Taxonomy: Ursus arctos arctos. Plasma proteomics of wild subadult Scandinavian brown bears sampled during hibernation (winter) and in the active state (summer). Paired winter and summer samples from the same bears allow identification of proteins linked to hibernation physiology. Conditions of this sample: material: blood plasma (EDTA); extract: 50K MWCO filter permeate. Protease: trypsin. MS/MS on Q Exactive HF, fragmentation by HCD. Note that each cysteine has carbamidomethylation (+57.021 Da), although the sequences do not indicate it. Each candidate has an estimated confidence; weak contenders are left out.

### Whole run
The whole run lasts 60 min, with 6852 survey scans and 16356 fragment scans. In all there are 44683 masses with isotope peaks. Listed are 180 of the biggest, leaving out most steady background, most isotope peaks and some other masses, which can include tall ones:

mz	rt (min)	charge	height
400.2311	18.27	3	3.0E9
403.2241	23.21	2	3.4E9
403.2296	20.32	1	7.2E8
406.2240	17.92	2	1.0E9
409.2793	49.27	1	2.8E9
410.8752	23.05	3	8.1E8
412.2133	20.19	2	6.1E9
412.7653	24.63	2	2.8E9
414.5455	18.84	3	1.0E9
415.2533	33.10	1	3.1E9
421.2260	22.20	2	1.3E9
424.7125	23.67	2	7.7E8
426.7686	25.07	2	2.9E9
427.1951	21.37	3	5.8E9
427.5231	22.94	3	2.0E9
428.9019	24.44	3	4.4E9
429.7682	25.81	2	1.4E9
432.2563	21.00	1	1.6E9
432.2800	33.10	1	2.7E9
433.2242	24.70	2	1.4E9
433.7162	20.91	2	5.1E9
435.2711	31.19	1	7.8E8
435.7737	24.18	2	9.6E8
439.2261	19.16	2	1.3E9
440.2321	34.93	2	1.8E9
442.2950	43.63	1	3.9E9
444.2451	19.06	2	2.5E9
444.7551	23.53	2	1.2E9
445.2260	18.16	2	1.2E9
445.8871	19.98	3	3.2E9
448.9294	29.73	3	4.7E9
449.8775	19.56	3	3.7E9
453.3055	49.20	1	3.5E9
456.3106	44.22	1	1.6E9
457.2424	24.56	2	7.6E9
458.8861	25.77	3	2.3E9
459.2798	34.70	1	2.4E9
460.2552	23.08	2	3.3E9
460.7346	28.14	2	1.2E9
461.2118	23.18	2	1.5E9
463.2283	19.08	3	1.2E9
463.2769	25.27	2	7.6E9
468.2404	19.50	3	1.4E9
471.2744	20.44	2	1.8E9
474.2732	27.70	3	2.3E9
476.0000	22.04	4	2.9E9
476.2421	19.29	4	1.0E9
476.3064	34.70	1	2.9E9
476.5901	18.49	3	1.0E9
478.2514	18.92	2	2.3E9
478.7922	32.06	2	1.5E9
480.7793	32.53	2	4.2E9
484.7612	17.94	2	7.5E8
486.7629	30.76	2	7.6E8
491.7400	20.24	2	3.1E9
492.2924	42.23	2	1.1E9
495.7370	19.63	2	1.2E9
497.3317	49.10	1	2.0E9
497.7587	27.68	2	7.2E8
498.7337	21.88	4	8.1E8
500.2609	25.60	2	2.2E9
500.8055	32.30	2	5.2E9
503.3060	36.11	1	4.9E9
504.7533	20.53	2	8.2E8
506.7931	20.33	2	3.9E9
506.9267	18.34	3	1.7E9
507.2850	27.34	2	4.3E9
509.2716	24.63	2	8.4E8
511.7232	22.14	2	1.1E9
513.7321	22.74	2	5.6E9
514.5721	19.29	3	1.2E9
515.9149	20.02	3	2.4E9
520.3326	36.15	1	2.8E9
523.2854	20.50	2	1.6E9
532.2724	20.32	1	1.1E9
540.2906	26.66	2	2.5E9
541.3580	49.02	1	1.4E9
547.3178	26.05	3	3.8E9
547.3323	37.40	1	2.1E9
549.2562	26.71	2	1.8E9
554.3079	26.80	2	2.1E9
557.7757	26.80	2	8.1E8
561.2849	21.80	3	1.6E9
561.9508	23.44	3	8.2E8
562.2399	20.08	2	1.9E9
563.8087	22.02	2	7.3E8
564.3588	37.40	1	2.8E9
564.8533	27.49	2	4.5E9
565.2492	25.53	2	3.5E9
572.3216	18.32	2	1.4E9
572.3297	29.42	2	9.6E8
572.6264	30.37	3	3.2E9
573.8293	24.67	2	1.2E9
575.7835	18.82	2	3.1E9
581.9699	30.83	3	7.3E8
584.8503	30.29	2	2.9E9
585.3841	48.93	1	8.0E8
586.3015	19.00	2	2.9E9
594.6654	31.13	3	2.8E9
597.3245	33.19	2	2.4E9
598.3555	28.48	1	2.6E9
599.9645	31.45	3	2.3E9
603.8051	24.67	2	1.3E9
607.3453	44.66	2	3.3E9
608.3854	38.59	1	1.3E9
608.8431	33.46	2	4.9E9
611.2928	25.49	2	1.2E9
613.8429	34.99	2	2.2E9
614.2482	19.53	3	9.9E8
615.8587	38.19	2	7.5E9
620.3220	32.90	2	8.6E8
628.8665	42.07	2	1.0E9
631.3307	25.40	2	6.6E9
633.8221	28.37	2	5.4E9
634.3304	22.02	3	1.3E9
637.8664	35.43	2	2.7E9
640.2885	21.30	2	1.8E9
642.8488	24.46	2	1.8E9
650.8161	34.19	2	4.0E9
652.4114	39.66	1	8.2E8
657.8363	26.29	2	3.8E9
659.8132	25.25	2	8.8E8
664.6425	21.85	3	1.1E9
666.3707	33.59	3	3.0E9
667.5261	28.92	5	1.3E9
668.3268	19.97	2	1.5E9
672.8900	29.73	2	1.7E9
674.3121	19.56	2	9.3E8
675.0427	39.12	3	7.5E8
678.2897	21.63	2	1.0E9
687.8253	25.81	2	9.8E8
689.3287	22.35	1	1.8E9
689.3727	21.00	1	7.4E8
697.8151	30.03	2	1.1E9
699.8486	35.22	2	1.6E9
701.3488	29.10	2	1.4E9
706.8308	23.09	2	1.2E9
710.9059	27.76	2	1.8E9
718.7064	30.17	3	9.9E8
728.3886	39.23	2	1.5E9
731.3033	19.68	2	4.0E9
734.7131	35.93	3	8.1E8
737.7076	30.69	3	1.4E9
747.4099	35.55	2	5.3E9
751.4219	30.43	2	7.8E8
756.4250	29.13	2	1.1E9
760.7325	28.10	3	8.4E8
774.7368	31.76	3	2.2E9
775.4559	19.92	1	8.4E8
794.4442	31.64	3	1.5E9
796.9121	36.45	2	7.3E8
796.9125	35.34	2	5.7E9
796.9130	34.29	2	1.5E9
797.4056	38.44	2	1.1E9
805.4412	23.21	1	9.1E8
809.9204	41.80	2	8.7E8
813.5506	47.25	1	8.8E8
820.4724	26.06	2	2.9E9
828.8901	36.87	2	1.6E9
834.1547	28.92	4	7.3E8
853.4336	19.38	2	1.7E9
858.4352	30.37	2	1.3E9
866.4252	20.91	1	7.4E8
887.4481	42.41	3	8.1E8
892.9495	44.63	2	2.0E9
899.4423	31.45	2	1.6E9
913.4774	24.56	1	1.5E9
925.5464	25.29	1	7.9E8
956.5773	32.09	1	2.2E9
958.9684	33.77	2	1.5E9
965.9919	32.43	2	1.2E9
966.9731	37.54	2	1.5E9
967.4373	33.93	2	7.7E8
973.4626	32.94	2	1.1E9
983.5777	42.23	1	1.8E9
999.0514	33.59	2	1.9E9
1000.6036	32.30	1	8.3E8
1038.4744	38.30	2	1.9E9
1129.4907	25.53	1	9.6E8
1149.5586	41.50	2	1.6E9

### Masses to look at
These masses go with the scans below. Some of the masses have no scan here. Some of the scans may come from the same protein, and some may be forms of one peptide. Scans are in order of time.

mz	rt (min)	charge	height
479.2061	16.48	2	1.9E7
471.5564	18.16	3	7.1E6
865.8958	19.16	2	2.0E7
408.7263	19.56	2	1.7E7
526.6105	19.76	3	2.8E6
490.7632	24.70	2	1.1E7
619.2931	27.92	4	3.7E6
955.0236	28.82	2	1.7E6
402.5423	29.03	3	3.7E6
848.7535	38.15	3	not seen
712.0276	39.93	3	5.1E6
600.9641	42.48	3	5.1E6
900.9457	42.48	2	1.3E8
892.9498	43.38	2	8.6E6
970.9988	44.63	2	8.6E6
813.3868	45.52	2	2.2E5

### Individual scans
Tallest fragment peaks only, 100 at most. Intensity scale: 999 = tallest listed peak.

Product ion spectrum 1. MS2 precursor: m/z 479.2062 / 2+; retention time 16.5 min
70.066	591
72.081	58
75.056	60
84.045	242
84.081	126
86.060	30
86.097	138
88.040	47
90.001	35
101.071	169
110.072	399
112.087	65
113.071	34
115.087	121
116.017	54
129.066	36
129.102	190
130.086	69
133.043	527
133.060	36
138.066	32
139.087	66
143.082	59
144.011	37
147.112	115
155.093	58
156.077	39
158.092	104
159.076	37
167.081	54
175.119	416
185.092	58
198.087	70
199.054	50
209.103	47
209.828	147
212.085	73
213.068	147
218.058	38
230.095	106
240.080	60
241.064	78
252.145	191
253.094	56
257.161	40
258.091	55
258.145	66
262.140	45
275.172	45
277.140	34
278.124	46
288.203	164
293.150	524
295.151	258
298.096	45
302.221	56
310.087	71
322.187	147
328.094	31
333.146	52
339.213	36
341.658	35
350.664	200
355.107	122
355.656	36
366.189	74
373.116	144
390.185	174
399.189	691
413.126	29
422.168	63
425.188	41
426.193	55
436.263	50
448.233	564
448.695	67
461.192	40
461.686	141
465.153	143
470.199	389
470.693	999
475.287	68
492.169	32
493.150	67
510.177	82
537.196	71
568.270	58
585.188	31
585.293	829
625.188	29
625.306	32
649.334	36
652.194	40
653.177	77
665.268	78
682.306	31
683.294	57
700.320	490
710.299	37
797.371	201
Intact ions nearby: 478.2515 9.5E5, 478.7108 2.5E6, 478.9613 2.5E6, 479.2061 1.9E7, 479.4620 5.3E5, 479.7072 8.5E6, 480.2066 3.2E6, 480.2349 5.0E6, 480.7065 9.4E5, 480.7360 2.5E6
Best candidate: CPDHCLR
Chance of being right: 99%
From: Apolipoprotein A-II (APOA2, A0A384CVS6, Ursus maritimus)
Fragment assignments: imm(P) 70.066, imm(L/I) 86.097, imm(D) 88.040, imm(H) 110.072, imm(R-17) 112.087, a1 133.043, y1-17 158.092, y1 175.119, a2 230.095, b2-18 240.080, internal-DH 253.094, b2 258.091, y2 288.203, y4^2+ 293.150, internal-HC 298.096, y5-18^2+ 341.658, y5^2+ 350.664, b3-18 355.107, b3 373.116, y6-18^2+ 390.185, y6^2+ 399.189, internal-DHC 413.126, y3 448.233, p-18^2+ 470.199, p-17^2+ 470.693, b4-18 492.169, b4 510.177, y4-17 568.270, y4 585.293, b5-18 652.194, y5-18 682.306, y5-17 683.294, y5 700.320, y6 797.371

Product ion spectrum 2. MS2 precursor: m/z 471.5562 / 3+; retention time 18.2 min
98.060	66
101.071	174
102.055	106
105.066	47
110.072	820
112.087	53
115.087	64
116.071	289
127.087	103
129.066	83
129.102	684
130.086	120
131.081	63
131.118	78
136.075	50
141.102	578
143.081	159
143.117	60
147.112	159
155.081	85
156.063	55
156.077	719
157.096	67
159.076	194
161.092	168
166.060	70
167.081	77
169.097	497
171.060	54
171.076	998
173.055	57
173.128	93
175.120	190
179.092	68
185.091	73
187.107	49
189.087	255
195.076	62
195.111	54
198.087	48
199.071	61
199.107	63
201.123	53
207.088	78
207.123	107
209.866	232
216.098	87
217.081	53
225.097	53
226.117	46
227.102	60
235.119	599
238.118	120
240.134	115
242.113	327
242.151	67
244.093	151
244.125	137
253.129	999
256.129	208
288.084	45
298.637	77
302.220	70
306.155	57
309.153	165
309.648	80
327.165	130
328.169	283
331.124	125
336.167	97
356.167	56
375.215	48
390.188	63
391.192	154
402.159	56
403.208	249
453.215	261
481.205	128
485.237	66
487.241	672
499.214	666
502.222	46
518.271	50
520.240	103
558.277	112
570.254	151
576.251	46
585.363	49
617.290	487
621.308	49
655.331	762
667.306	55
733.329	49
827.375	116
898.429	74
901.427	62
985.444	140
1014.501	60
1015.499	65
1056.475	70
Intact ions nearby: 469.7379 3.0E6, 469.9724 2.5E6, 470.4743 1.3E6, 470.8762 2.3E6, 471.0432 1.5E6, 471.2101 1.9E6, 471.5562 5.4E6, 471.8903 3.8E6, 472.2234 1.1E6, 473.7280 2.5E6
Best candidate: STAPASAGDPAPHPH
Chance of being right: 99%
From: Coagulation factor X (F10, A0A452R3F7, Ursus americanus)
Fragment assignments: imm(H) 110.072, y1 156.077, a2 161.092, b2-18 171.076, b2 189.087, internal-SAG-18 198.087, internal-SAG 216.098, y2-18 235.119, internal-PAS-18 238.118, internal-APA 240.134, b3-18 242.113, internal-AGD 244.093, y4^2+ 244.125, y2 253.129, internal-PAS 256.129, internal-APH 306.155, internal-APAS 327.165, y6^2+ 328.169, internal-SAGD 331.124, y3 390.188, internal-PAPH 403.208, y4 487.241, internal-PASAGD 499.214, y5 558.277, y6 655.331, y8 827.375, y10 985.444

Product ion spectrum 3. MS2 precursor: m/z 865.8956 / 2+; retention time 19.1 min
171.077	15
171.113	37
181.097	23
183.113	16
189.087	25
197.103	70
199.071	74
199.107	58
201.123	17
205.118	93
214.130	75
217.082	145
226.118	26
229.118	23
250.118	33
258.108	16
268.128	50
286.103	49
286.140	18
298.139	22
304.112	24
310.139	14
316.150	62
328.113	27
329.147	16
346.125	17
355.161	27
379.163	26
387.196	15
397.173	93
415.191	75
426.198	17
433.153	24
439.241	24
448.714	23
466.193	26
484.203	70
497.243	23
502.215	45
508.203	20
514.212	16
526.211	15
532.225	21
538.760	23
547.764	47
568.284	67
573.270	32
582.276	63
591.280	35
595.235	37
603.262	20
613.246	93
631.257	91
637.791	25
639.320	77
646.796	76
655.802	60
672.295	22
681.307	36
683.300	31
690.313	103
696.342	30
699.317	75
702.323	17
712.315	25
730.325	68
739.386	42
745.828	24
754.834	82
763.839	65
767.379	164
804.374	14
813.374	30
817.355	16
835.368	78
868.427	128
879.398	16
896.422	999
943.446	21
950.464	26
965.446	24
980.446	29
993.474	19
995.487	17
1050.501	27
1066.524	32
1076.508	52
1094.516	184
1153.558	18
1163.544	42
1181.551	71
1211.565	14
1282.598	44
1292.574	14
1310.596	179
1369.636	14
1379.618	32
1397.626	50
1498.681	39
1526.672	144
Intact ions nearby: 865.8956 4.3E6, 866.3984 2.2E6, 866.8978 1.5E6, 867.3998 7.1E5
Best candidate: GRPQEAGAEPTSESEVS
Chance of being right: 99%
From: Thiol proteinase inhibitor (KNG1, A0A384D8Y8, Ursus maritimus)
Fragment assignments: internal-TS-18 171.077, internal-PT-28 171.113, internal-PT-18 181.097, internal-TS 189.087, b2-17 197.103, internal-SE-18 199.071, internal-PT 199.107, internal-EV-28 201.123, y2 205.118, b2 214.130, internal-SE 217.082, internal-PQ 226.118, internal-EV 229.118, internal-QE 258.108, internal-PTS-18 268.128, internal-SES-18 286.103, internal-PTS 286.140, internal-AEP 298.139, internal-SES 304.112, y3-18 316.150, internal-ESE-18 328.113, internal-QEA 329.147, internal-ESE 346.125, internal-PQE 355.161, internal-PQEA 426.198, internal-SESE 433.153, b4 439.241, b9^2+ 448.714, b10^2+ 497.243, internal-PTSES 502.215, y5-18 532.225, b11-18^2+ 538.760, b11^2+ 547.764, b5 568.284, b12-18^2+ 582.276, b12^2+ 591.280, internal-PTSESE 631.257, b6 639.320, b13-18^2+ 646.796, b13^2+ 655.802, b14-18^2+ 690.313, b7 696.342, b14^2+ 699.317, a8 739.386, b15-18^2+ 754.834, b15^2+ 763.839, b8 767.379, b16-18^2+ 804.374, b16^2+ 813.374, y8-18 817.355, y8 835.368, a9 868.427, b9-17 879.398, b9 896.422, b10 993.474, a11 1066.524, b11-18 1076.508, b11 1094.516, a12 1153.558, b12-18 1163.544, b12 1181.551, a13 1282.598, b13 1310.596, a14 1369.636, b14-18 1379.618, b14 1397.626, a15 1498.681, b15 1526.672

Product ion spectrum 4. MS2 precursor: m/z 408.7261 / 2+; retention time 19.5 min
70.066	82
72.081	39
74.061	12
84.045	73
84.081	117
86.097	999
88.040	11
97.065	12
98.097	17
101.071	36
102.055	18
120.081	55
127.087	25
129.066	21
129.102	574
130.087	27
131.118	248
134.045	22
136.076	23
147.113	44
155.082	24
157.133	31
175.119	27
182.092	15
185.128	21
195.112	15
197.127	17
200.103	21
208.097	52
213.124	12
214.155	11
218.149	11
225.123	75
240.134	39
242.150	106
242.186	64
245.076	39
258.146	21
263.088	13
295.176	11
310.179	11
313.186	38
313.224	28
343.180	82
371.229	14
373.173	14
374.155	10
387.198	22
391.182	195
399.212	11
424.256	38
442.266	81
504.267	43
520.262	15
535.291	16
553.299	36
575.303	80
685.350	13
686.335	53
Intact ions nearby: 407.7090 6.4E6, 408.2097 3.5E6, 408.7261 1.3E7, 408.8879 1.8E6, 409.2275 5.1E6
Best candidate: QLADLEK
Chance of being right: 65%
Lower-ranked matches: QLALDEK (10%); another sequence or form (25%)
Two adjacent residues could be the other way round.
From: tRNA (guanine(27)-N(2))-dimethyltransferase (TRMT1L, A0A452S4U0, Ursus americanus), if the peptide is right
Fragment assignments, assuming the first: imm(E-18) 84.045, imm(K-17) 84.081, imm(L/I) 86.097, imm(D) 88.040, a1 101.071, imm(E) 102.055, y1-18 129.102, y1-17 130.087, y1 147.113, a2 214.155, b2-17 225.123, b2 242.150, y2-18 258.146, b3-18 295.176, b3 313.186, y3-18 371.229, y4 504.267, y5 575.303

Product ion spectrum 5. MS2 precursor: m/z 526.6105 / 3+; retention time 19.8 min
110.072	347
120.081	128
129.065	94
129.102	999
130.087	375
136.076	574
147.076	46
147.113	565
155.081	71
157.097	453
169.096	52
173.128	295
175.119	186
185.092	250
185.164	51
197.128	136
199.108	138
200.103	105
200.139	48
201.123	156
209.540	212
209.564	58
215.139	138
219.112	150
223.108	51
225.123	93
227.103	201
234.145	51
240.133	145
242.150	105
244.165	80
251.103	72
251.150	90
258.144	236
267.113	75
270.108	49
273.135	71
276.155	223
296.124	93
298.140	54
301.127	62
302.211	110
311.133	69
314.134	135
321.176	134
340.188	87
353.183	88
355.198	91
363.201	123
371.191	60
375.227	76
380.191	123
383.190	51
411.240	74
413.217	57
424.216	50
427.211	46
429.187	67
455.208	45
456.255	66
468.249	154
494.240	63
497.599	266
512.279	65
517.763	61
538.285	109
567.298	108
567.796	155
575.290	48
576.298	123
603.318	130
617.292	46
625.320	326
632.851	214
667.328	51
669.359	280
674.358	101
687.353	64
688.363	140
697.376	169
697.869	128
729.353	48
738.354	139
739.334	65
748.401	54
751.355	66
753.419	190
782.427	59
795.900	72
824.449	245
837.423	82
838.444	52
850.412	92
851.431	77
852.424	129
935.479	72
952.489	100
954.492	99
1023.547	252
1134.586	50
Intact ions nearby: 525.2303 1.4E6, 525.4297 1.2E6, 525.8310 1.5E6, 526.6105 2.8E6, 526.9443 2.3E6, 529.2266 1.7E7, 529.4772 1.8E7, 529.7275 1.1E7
Best candidate: SPELQAQAKSYVEK
Chance of being right: 99%
From: Apolipoprotein A-II (APOA2, A0A384CVS6, Ursus maritimus)
Fragment assignments: y1-18 129.102, y1-17 130.087, imm(Y) 136.076, y1 147.113, a2 157.097, b2 185.092, y2-18 258.144, y2 276.155, b3-18 296.124, b3 314.134, internal-PEL 340.188, internal-ELQ-18 353.183, internal-ELQ 371.191, y3 375.227, b4 427.211, b9-18^2+ 468.249, y13^3+ 497.599, y9^2+ 512.279, y4 538.285, y10-18^2+ 567.298, y10-17^2+ 567.796, y10^2+ 576.298, y5 625.320, y11^2+ 632.851, y12-18^2+ 688.363, y12^2+ 697.376, y6 753.419, y7 824.449, b9-18 935.479, y9 1023.547, y10-17 1134.586

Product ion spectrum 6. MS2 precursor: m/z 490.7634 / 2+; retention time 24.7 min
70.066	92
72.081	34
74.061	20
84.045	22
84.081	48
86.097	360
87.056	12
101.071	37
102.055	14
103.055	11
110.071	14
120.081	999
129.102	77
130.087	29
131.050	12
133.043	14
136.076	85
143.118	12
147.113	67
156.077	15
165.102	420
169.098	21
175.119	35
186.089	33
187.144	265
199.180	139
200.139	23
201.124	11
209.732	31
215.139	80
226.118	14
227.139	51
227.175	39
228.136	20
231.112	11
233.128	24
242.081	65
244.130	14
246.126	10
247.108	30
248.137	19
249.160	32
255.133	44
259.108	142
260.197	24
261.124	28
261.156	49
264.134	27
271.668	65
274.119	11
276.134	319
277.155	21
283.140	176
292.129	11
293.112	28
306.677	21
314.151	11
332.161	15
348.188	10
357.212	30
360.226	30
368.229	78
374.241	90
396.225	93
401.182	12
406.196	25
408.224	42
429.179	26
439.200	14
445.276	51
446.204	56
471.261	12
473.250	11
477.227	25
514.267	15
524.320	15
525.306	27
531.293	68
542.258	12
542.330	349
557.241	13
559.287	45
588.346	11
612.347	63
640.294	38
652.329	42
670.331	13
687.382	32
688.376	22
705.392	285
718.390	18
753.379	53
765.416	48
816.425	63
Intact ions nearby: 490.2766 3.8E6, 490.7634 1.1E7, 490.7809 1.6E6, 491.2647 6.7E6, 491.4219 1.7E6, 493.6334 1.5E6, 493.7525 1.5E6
Best candidate: FQYPANIK
Chance of being right: 99%
From: Platelet-activating factor acetylhydrolase (PLA2G7, A0A452R793, Ursus americanus)
Fragment assignments: imm(P) 70.066, imm(Q-17) 84.045, imm(K-17) 84.081, imm(L/I) 86.097, imm(N) 87.056, imm(Q) 101.071, imm(F) 120.081, y1-18 129.102, y1-17 130.087, imm(Y) 136.076, y1 147.113, internal-PA 169.098, internal-AN 186.089, internal-NI-28 200.139, internal-NI 228.136, internal-YP-28 233.128, a2 248.137, b2-17 259.108, y2 260.197, internal-YP 261.124, internal-QY-28 264.134, y5^2+ 271.668, b2 276.134, internal-PAN 283.140, internal-QY 292.129, internal-YPA 332.161, y3-17 357.212, y3 374.241, internal-PANI 396.225, b3 439.200, y4 445.276, internal-YPAN 446.204, y5-17 525.306, y5 542.330, y6 705.392, y7-17 816.425

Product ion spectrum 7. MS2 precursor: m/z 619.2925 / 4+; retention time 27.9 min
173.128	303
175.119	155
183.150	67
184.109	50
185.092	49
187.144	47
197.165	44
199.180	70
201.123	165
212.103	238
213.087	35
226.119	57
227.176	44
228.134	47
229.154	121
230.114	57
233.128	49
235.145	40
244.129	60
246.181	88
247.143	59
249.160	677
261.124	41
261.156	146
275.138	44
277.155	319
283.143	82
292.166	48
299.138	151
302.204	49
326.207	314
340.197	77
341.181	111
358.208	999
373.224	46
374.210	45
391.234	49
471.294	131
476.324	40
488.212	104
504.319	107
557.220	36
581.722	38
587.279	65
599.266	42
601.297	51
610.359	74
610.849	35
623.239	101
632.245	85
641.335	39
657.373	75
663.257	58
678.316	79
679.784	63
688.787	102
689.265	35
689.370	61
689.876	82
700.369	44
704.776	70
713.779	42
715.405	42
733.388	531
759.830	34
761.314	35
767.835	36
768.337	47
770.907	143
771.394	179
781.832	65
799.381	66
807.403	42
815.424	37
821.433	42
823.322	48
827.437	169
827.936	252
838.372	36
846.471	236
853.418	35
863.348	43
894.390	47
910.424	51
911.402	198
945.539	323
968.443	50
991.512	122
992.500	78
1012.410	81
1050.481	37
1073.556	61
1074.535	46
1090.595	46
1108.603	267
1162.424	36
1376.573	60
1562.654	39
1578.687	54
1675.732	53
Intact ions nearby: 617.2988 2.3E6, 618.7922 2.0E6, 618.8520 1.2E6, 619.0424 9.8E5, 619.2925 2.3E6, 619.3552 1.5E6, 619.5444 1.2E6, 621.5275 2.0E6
Best candidate: LYYPSQEDEHHSDTLWIPNK isolated at M+2
Chance of being right: 90%
From: Platelet-activating factor acetylhydrolase (PLA2G7, A0A452R793, Ursus americanus)
Fragment assignments: y2-17 244.129, a2 249.160, y2 261.156, b2 277.155, y3-18 340.197, y3-17 341.181, y3 358.208, y4 471.294, internal-PSQED 557.220, y5 657.373, y17^3+ 678.316, y16^2+ 968.443, y9 1073.556

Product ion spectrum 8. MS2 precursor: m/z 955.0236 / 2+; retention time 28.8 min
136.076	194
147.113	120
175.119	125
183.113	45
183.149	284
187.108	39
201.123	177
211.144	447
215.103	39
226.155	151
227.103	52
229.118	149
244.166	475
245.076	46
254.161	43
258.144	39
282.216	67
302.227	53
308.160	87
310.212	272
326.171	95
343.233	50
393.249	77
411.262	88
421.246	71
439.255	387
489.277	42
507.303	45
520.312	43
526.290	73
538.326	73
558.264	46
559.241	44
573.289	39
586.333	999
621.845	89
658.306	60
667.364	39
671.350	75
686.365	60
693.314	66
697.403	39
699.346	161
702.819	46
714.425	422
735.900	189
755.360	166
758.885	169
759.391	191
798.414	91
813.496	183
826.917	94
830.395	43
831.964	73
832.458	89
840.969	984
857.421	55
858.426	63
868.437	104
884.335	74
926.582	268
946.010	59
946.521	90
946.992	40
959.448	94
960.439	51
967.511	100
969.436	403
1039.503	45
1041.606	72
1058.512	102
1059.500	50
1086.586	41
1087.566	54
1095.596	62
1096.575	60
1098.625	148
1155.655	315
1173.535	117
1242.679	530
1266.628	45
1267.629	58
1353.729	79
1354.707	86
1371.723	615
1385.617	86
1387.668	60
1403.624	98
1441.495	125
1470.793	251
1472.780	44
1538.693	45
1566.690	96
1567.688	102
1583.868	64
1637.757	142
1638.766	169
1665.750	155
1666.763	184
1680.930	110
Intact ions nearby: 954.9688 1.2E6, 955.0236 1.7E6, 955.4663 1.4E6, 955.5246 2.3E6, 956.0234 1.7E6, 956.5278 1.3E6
Best candidate: EVPLVESGGDLVKPGGSLR
Chance of being right: 75%
Lower-ranked matches: another sequence or form (25%)
Fragment assignments: y1 175.119, internal-PL-28 183.149, a2 201.123, internal-PL 211.144, internal-KP 226.155, b2 229.118, internal-GSL 258.144, b3-18 308.160, internal-VPL 310.212, b3 326.171, a4 411.262, b4-18 421.246, b4 439.255, y5 489.277, b5-18 520.312, internal-PLVES 526.290, b5 538.326, y6 586.333, y13^2+ 621.845, b6 667.364, y14^2+ 686.365, y7-17 697.403, y7 714.425, y15^2+ 735.900, b16-17^2+ 759.391, y8 813.496, y17-18^2+ 831.964, y17-17^2+ 832.458, y17^2+ 840.969, b9 868.437, y9 926.582, p-18^2+ 946.010, y10 1041.606, y11 1098.625, y12 1155.655, y13 1242.679, y14-17 1354.707, y14 1371.723, y15 1470.793, y16 1583.868, y17 1680.930

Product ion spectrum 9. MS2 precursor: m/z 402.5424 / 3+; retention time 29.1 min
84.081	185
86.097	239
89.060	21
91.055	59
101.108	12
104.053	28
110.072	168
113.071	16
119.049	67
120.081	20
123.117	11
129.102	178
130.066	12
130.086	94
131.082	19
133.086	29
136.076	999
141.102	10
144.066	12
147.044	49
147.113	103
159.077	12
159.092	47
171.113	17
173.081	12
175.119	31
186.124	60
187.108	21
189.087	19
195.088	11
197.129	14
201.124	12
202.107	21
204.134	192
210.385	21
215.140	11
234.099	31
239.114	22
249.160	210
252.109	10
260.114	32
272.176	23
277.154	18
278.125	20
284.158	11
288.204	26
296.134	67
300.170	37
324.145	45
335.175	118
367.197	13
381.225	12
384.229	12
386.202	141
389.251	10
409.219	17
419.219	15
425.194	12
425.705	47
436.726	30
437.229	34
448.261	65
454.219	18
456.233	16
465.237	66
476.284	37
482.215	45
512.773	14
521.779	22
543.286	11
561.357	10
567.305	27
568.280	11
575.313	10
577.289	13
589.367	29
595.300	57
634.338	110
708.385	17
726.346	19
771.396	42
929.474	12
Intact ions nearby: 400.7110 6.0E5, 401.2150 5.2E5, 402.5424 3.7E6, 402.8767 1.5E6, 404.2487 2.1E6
Best candidate: YLGTHWLMGK
Chance of being right: 99%
From: Platelet-activating factor acetylhydrolase (PLA2G7, A0A452R793, Ursus americanus)
Fragment assignments: imm(K-17) 84.081, imm(L/I) 86.097, imm(K) 101.108, imm(M) 104.053, imm(H) 110.072, y1-18 129.102, y1-17 130.086, internal-GT-28 131.082, imm(Y) 136.076, y1 147.113, internal-GT 159.077, imm(W) 159.092, internal-LG 171.113, y2-18 186.124, y2-17 187.108, y2 204.134, internal-TH 239.114, a2 249.160, internal-WL-28 272.176, b2 277.154, internal-GTH-18 278.125, internal-GTH 296.134, internal-WL 300.170, internal-HW 324.145, y3 335.175, y6^2+ 386.202, internal-LGTH 409.219, internal-THW 425.194, y7^2+ 436.726, internal-HWL 437.229, y4 448.261, y8-18^2+ 456.233, y8^2+ 465.237, internal-GTHW 482.215, y9-18^2+ 512.773, y9^2+ 521.779, y5 634.338, y6 771.396, y8 929.474

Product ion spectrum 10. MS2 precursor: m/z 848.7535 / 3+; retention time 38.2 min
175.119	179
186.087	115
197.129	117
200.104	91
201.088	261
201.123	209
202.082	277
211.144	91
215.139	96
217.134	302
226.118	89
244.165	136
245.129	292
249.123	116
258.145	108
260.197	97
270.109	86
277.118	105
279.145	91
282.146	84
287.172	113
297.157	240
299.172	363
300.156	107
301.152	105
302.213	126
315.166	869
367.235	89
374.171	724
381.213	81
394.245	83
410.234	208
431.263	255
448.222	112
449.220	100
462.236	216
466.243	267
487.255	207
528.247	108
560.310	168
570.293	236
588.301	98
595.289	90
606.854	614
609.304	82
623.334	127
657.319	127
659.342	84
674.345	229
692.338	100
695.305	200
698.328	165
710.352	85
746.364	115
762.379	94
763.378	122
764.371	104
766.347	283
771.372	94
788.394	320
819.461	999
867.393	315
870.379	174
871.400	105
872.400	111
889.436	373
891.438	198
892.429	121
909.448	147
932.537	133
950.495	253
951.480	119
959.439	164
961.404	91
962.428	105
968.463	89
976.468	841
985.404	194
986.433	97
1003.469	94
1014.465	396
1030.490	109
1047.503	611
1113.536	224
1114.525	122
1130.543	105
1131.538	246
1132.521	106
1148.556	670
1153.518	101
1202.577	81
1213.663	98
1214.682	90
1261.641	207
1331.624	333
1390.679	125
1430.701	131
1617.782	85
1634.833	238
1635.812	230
Best candidate: unidentified

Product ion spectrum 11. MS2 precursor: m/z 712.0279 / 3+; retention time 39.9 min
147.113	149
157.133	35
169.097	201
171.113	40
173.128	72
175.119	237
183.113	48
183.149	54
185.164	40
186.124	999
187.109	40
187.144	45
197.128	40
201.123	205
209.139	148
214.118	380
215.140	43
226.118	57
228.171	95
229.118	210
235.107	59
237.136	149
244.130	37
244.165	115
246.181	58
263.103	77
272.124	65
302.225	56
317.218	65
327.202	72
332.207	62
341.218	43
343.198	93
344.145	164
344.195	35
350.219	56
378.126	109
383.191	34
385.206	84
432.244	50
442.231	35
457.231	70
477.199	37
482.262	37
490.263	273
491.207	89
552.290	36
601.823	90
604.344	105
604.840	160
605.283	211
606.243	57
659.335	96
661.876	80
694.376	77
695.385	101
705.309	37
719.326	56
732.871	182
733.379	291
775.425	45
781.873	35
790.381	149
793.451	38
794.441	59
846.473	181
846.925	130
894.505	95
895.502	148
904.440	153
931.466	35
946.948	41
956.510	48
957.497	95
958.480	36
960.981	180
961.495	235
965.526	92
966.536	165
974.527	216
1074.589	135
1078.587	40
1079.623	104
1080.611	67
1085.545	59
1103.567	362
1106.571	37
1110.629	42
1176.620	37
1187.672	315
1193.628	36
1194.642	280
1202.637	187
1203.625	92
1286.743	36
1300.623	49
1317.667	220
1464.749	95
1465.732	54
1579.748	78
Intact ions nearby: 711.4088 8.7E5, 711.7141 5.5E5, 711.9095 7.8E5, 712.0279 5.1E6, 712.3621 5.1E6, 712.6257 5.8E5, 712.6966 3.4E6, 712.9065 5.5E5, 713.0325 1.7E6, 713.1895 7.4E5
Best candidate: NVLDLDFDVEQLKDSIDR
Chance of being right: 99%
From: Platelet-activating factor acetylhydrolase (PLA2G7, A0A452R793, Ursus americanus)
Fragment assignments: internal-SI-28 173.128, y1 175.119, internal-SI-18 183.113, a2 186.124, internal-SI 201.123, b2 214.118, internal-LD 229.118, internal-DF-28 235.107, internal-KD 244.130, internal-DF 263.103, b3 327.202, internal-DLD 344.145, b4 442.231, internal-LDLD 457.231, internal-DFDV 477.199, y4 490.263, y9^2+ 552.290, y10^2+ 601.823, y5 605.283, y11^2+ 659.335, y12^2+ 732.871, y6 733.379, y13-17^2+ 781.873, y13^2+ 790.381, y7 846.473, y14^2+ 846.925, y15^2+ 904.440, y8-18 956.510, y8-17 957.497, y16^2+ 960.981, y8 974.527, y9 1103.567, y10 1202.637, y11 1317.667, y13 1579.748
Further peaks fit a co-eluting peptide: VKDLATVYVDAVK [z=2] - y1 147.113, b2 228.171, y2 246.181, y3 317.218, b3 343.198, y4 432.244, y6 694.376, y7 793.451, y9 965.526

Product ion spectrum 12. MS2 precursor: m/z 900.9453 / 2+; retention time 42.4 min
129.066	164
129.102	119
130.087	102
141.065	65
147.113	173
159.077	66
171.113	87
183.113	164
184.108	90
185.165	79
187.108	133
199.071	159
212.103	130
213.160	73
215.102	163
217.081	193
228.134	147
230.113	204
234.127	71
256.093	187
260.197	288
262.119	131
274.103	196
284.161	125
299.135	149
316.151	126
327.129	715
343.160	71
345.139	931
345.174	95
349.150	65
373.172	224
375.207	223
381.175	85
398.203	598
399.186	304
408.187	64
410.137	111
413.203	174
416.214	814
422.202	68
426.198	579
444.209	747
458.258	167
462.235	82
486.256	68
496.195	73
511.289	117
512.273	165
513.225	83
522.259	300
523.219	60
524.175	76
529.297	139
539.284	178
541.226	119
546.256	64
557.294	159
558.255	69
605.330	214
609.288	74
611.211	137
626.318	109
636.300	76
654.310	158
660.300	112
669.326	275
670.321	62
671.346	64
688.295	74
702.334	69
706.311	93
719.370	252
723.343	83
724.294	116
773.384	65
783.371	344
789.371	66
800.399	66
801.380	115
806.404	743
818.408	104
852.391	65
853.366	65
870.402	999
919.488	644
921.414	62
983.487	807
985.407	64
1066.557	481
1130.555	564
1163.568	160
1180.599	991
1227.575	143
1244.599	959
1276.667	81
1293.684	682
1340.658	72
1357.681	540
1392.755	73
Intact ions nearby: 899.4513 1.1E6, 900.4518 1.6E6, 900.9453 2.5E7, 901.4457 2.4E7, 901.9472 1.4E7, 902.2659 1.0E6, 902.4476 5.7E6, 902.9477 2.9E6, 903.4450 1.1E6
Best candidate: AGTDVINFLSNFM[Oxidation]DLK
Chance of being right: 99%
From: Apolipoprotein A-II (APOA2, A0A384CVS6, Ursus maritimus)
Fragment assignments: b2 129.066, y1-18 129.102, y1-17 130.087, internal-GT-18 141.065, y1 147.113, internal-GT 159.077, internal-VI-28 185.165, internal-DV-28 187.108, internal-TD-18 199.071, b3-18 212.103, internal-VI 213.160, internal-DV 215.102, internal-TD 217.081, internal-IN 228.134, b3 230.113, internal-GTD-18 256.093, y2 260.197, internal-NF 262.119, internal-GTD 274.103, internal-TDV 316.151, b4-18 327.129, b4 345.139, internal-SNF 349.150, internal-GTDV 373.172, internal-FM[Oxidation]D 410.137, a5 416.214, b5-18 426.198, b5 444.209, y4-64 458.258, internal-NFLS 462.235, y4 522.259, internal-FM[Oxidation]DL 523.219, a6 529.297, b6-18 539.284, b6 557.294, y5-64 605.330, b7-17 654.310, y5 669.326, y6-64 719.370, y6 783.371, b8-18 800.399, b8-17 801.380, y7-64 806.404, b8 818.408, y7-18 852.391, y7 870.402, y8-64 919.488, y8 983.487, y9-64 1066.557, y9 1130.555, y10-64 1180.599, y10-17 1227.575, y10 1244.599, y11-64 1293.684, y11-17 1340.658, y11 1357.681, y12-64 1392.755

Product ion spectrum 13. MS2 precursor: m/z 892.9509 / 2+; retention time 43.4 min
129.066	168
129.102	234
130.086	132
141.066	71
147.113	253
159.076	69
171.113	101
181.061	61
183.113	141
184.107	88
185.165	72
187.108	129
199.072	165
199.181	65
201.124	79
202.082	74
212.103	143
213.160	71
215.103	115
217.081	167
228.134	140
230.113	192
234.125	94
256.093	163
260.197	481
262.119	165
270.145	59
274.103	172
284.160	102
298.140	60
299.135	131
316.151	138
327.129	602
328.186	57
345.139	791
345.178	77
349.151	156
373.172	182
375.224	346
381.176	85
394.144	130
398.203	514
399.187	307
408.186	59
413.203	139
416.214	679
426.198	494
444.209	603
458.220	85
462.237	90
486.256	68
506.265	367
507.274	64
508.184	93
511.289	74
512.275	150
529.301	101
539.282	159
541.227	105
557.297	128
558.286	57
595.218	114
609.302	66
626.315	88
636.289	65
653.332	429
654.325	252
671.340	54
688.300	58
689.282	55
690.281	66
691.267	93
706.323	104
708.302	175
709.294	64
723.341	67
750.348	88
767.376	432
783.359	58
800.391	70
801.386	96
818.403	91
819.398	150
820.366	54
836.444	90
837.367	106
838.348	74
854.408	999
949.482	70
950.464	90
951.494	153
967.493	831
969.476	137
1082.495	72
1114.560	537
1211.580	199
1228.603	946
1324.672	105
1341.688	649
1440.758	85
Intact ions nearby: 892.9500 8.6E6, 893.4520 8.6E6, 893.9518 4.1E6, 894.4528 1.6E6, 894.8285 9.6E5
Relative to scan 12, the neutral mass is about 15.99 Da lighter. The peaks in common include scan 12's b2, b3, b4, b5, b6, b8, y1 and y2. Shifted by that mass: scan 12's y4 to 506.265, y5 to 653.332, y6 to 767.376, y7 to 854.408, y8 to 967.493.
Best candidate: AGTDVINFLSNFMDLK
Chance of being right: 99%
From: Apolipoprotein A-II (APOA2, A0A384CVS6, Ursus maritimus)
Fragment assignments: b2 129.066, y1-18 129.102, y1-17 130.086, internal-GT-18 141.066, y1 147.113, internal-GT 159.076, internal-LS-18 183.113, internal-VI-28 185.165, internal-DV-28 187.108, internal-TD-18 199.072, internal-LS 201.124, internal-SN 202.082, b3-18 212.103, internal-VI 213.160, internal-DV 215.103, internal-TD 217.081, internal-IN 228.134, b3 230.113, internal-NF-28 234.125, internal-GTD-18 256.093, y2 260.197, internal-NF 262.119, internal-GTD 274.103, internal-TDV-18 298.140, internal-TDV 316.151, b4-18 327.129, internal-DVI 328.186, b4 345.139, internal-SNF 349.151, internal-GTDV 373.172, y3 375.224, internal-FMD 394.144, a5 416.214, b5-18 426.198, b5 444.209, internal-NFLS 462.237, y4 506.265, internal-NFMD 508.184, a6 529.301, b6-18 539.282, b6 557.297, y5 653.332, b7 671.340, y6-17 750.348, y6 767.376, b8-18 800.391, b8 818.403, y7 854.408, y8-18 949.482, y8-17 950.464, y8 967.493, y9 1114.560, y10-17 1211.580, y10 1228.603, y11-17 1324.672, y11 1341.688, y12 1440.758

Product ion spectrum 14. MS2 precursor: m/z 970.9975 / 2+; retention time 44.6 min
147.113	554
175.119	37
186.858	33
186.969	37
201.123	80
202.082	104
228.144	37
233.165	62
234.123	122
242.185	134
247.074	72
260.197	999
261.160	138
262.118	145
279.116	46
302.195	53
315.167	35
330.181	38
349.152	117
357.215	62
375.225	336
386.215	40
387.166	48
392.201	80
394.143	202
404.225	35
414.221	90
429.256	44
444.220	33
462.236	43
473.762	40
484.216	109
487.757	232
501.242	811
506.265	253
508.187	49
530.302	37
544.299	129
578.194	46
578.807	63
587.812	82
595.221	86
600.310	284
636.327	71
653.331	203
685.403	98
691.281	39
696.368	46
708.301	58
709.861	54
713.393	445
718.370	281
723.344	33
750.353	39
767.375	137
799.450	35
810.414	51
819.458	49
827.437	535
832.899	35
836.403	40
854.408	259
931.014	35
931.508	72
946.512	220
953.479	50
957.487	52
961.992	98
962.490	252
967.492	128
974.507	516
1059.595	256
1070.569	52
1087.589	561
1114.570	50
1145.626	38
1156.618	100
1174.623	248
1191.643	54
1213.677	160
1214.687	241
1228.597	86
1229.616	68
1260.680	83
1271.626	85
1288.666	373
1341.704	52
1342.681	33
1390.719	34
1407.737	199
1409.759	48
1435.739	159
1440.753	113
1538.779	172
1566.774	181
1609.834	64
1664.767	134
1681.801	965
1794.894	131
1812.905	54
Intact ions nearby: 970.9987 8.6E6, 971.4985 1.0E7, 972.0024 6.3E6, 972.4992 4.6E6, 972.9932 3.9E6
Compared with scan 13, this peptide measures about 156.09 Da heavier. Recurring here: scan 13's y4, y5, y6, y7, y8, y9, y10 and y12. Shifted by that mass: that scan's b3 to 386.215 (b4 here), b4 to 501.242 (b5 here), b5 to 600.310 (b6 here), b6 to 713.393 (b7 here), b7 to 827.437 (b8 here).
Best candidate: RAGTDVINFLSNFMDLK
Chance of being right: 99%
From: Apolipoprotein A-II (APOA2, A0A384CVS6, Ursus maritimus)
Fragment assignments: y1 147.113, internal-LS 201.123, internal-SN 202.082, b2 228.144, internal-FL-28 233.165, internal-NF-28 234.123, y2-18 242.185, internal-MD 247.074, y2 260.197, internal-FL 261.160, internal-NF 262.118, internal-FM 279.116, internal-LSN 315.167, internal-SNF 349.152, y3-18 357.215, y3 375.225, b4 386.215, internal-FMD 394.143, b8^2+ 414.221, internal-NFLS 462.236, b5-17 484.216, b9^2+ 487.757, b5 501.242, y4 506.265, internal-NFMD 508.187, b10^2+ 544.299, b11-18^2+ 578.807, b11^2+ 587.812, b6 600.310, b12-17^2+ 636.327, y5 653.331, a7 685.403, b7-17 696.368, b13-17^2+ 709.861, b7 713.393, b13^2+ 718.370, y6-17 750.353, y6 767.375, b8-17 810.414, b8 827.437, b15-17^2+ 832.899, y7-18 836.403, y7 854.408, a9 946.512, b9-17 957.487, p-18^2+ 961.992, p-17^2+ 962.490, y8 967.492, b9 974.507, a10 1059.595, b10-17 1070.569, b10 1087.589, y9 1114.570, b11-18 1156.618, b11 1174.623, y10 1228.597, b12 1288.666, a13 1407.737, b13 1435.739, y12 1440.753, a14 1538.779, b14 1566.774, b15-17 1664.767, b15 1681.801, b16 1794.894

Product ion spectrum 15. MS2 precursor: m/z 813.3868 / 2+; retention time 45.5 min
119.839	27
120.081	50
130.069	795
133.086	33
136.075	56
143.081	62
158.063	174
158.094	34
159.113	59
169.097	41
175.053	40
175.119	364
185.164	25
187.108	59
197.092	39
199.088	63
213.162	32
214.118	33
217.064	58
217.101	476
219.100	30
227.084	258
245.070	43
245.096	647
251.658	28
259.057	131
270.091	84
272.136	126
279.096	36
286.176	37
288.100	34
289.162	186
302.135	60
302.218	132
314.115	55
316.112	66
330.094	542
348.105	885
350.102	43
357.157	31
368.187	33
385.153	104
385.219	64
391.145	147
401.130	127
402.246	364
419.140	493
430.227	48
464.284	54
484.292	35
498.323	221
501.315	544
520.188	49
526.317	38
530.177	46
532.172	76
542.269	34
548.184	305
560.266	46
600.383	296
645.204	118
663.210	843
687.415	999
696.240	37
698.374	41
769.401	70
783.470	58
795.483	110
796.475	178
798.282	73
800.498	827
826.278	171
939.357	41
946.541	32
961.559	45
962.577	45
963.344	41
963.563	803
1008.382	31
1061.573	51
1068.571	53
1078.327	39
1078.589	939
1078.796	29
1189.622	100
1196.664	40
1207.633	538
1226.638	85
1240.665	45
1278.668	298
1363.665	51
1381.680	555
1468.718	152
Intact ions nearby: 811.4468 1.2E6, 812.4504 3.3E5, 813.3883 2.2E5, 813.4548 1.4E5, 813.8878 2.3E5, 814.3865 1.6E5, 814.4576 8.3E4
Best candidate: no reliable match

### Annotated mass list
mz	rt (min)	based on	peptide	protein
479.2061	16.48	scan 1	CPDHCLR	APOA2
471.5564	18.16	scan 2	STAPASAGDPAPHPH	F10
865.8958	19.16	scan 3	GRPQEAGAEPTSESEVS	KNG1
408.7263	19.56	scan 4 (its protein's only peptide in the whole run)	QLADLEK (uncertain)	TRMT1L, if the peptide is right (rests on one peptide)
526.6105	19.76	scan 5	SPELQAQAKSYVEK	APOA2
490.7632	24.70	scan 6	FQYPANIK	PLA2G7
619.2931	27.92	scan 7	LYYPSQEDEHHSDTLWIPNK isolated at M+2	PLA2G7
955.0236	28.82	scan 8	EVPLVESGGDLVKPGGSLR (uncertain)	-
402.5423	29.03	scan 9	YLGTHWLMGK	PLA2G7
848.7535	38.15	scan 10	unknown	-
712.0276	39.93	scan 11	NVLDLDFDVEQLKDSIDR	PLA2G7
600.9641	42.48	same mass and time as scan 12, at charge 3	AGTDVINFLSNFM[Oxidation]DLK	APOA2
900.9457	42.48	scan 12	AGTDVINFLSNFM[Oxidation]DLK	APOA2
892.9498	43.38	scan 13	AGTDVINFLSNFMDLK	APOA2
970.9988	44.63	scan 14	RAGTDVINFLSNFMDLK	APOA2
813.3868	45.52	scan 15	unknown	-

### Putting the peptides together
- Scans 1, 5, 12, 13 and 14: 4 peptides of Apolipoprotein A-II (APOA2, A0A384CVS6, Ursus maritimus). These scans cover residues 54-67, 78-94 and 100-106 of its 111 residues.
- Scans 6, 7, 9 and 11: 4 peptides of Platelet-activating factor acetylhydrolase (PLA2G7, A0A452R793, Ursus americanus). These scans cover residues 83-102, 111-120, 249-266 and 324-331 of its 405 residues.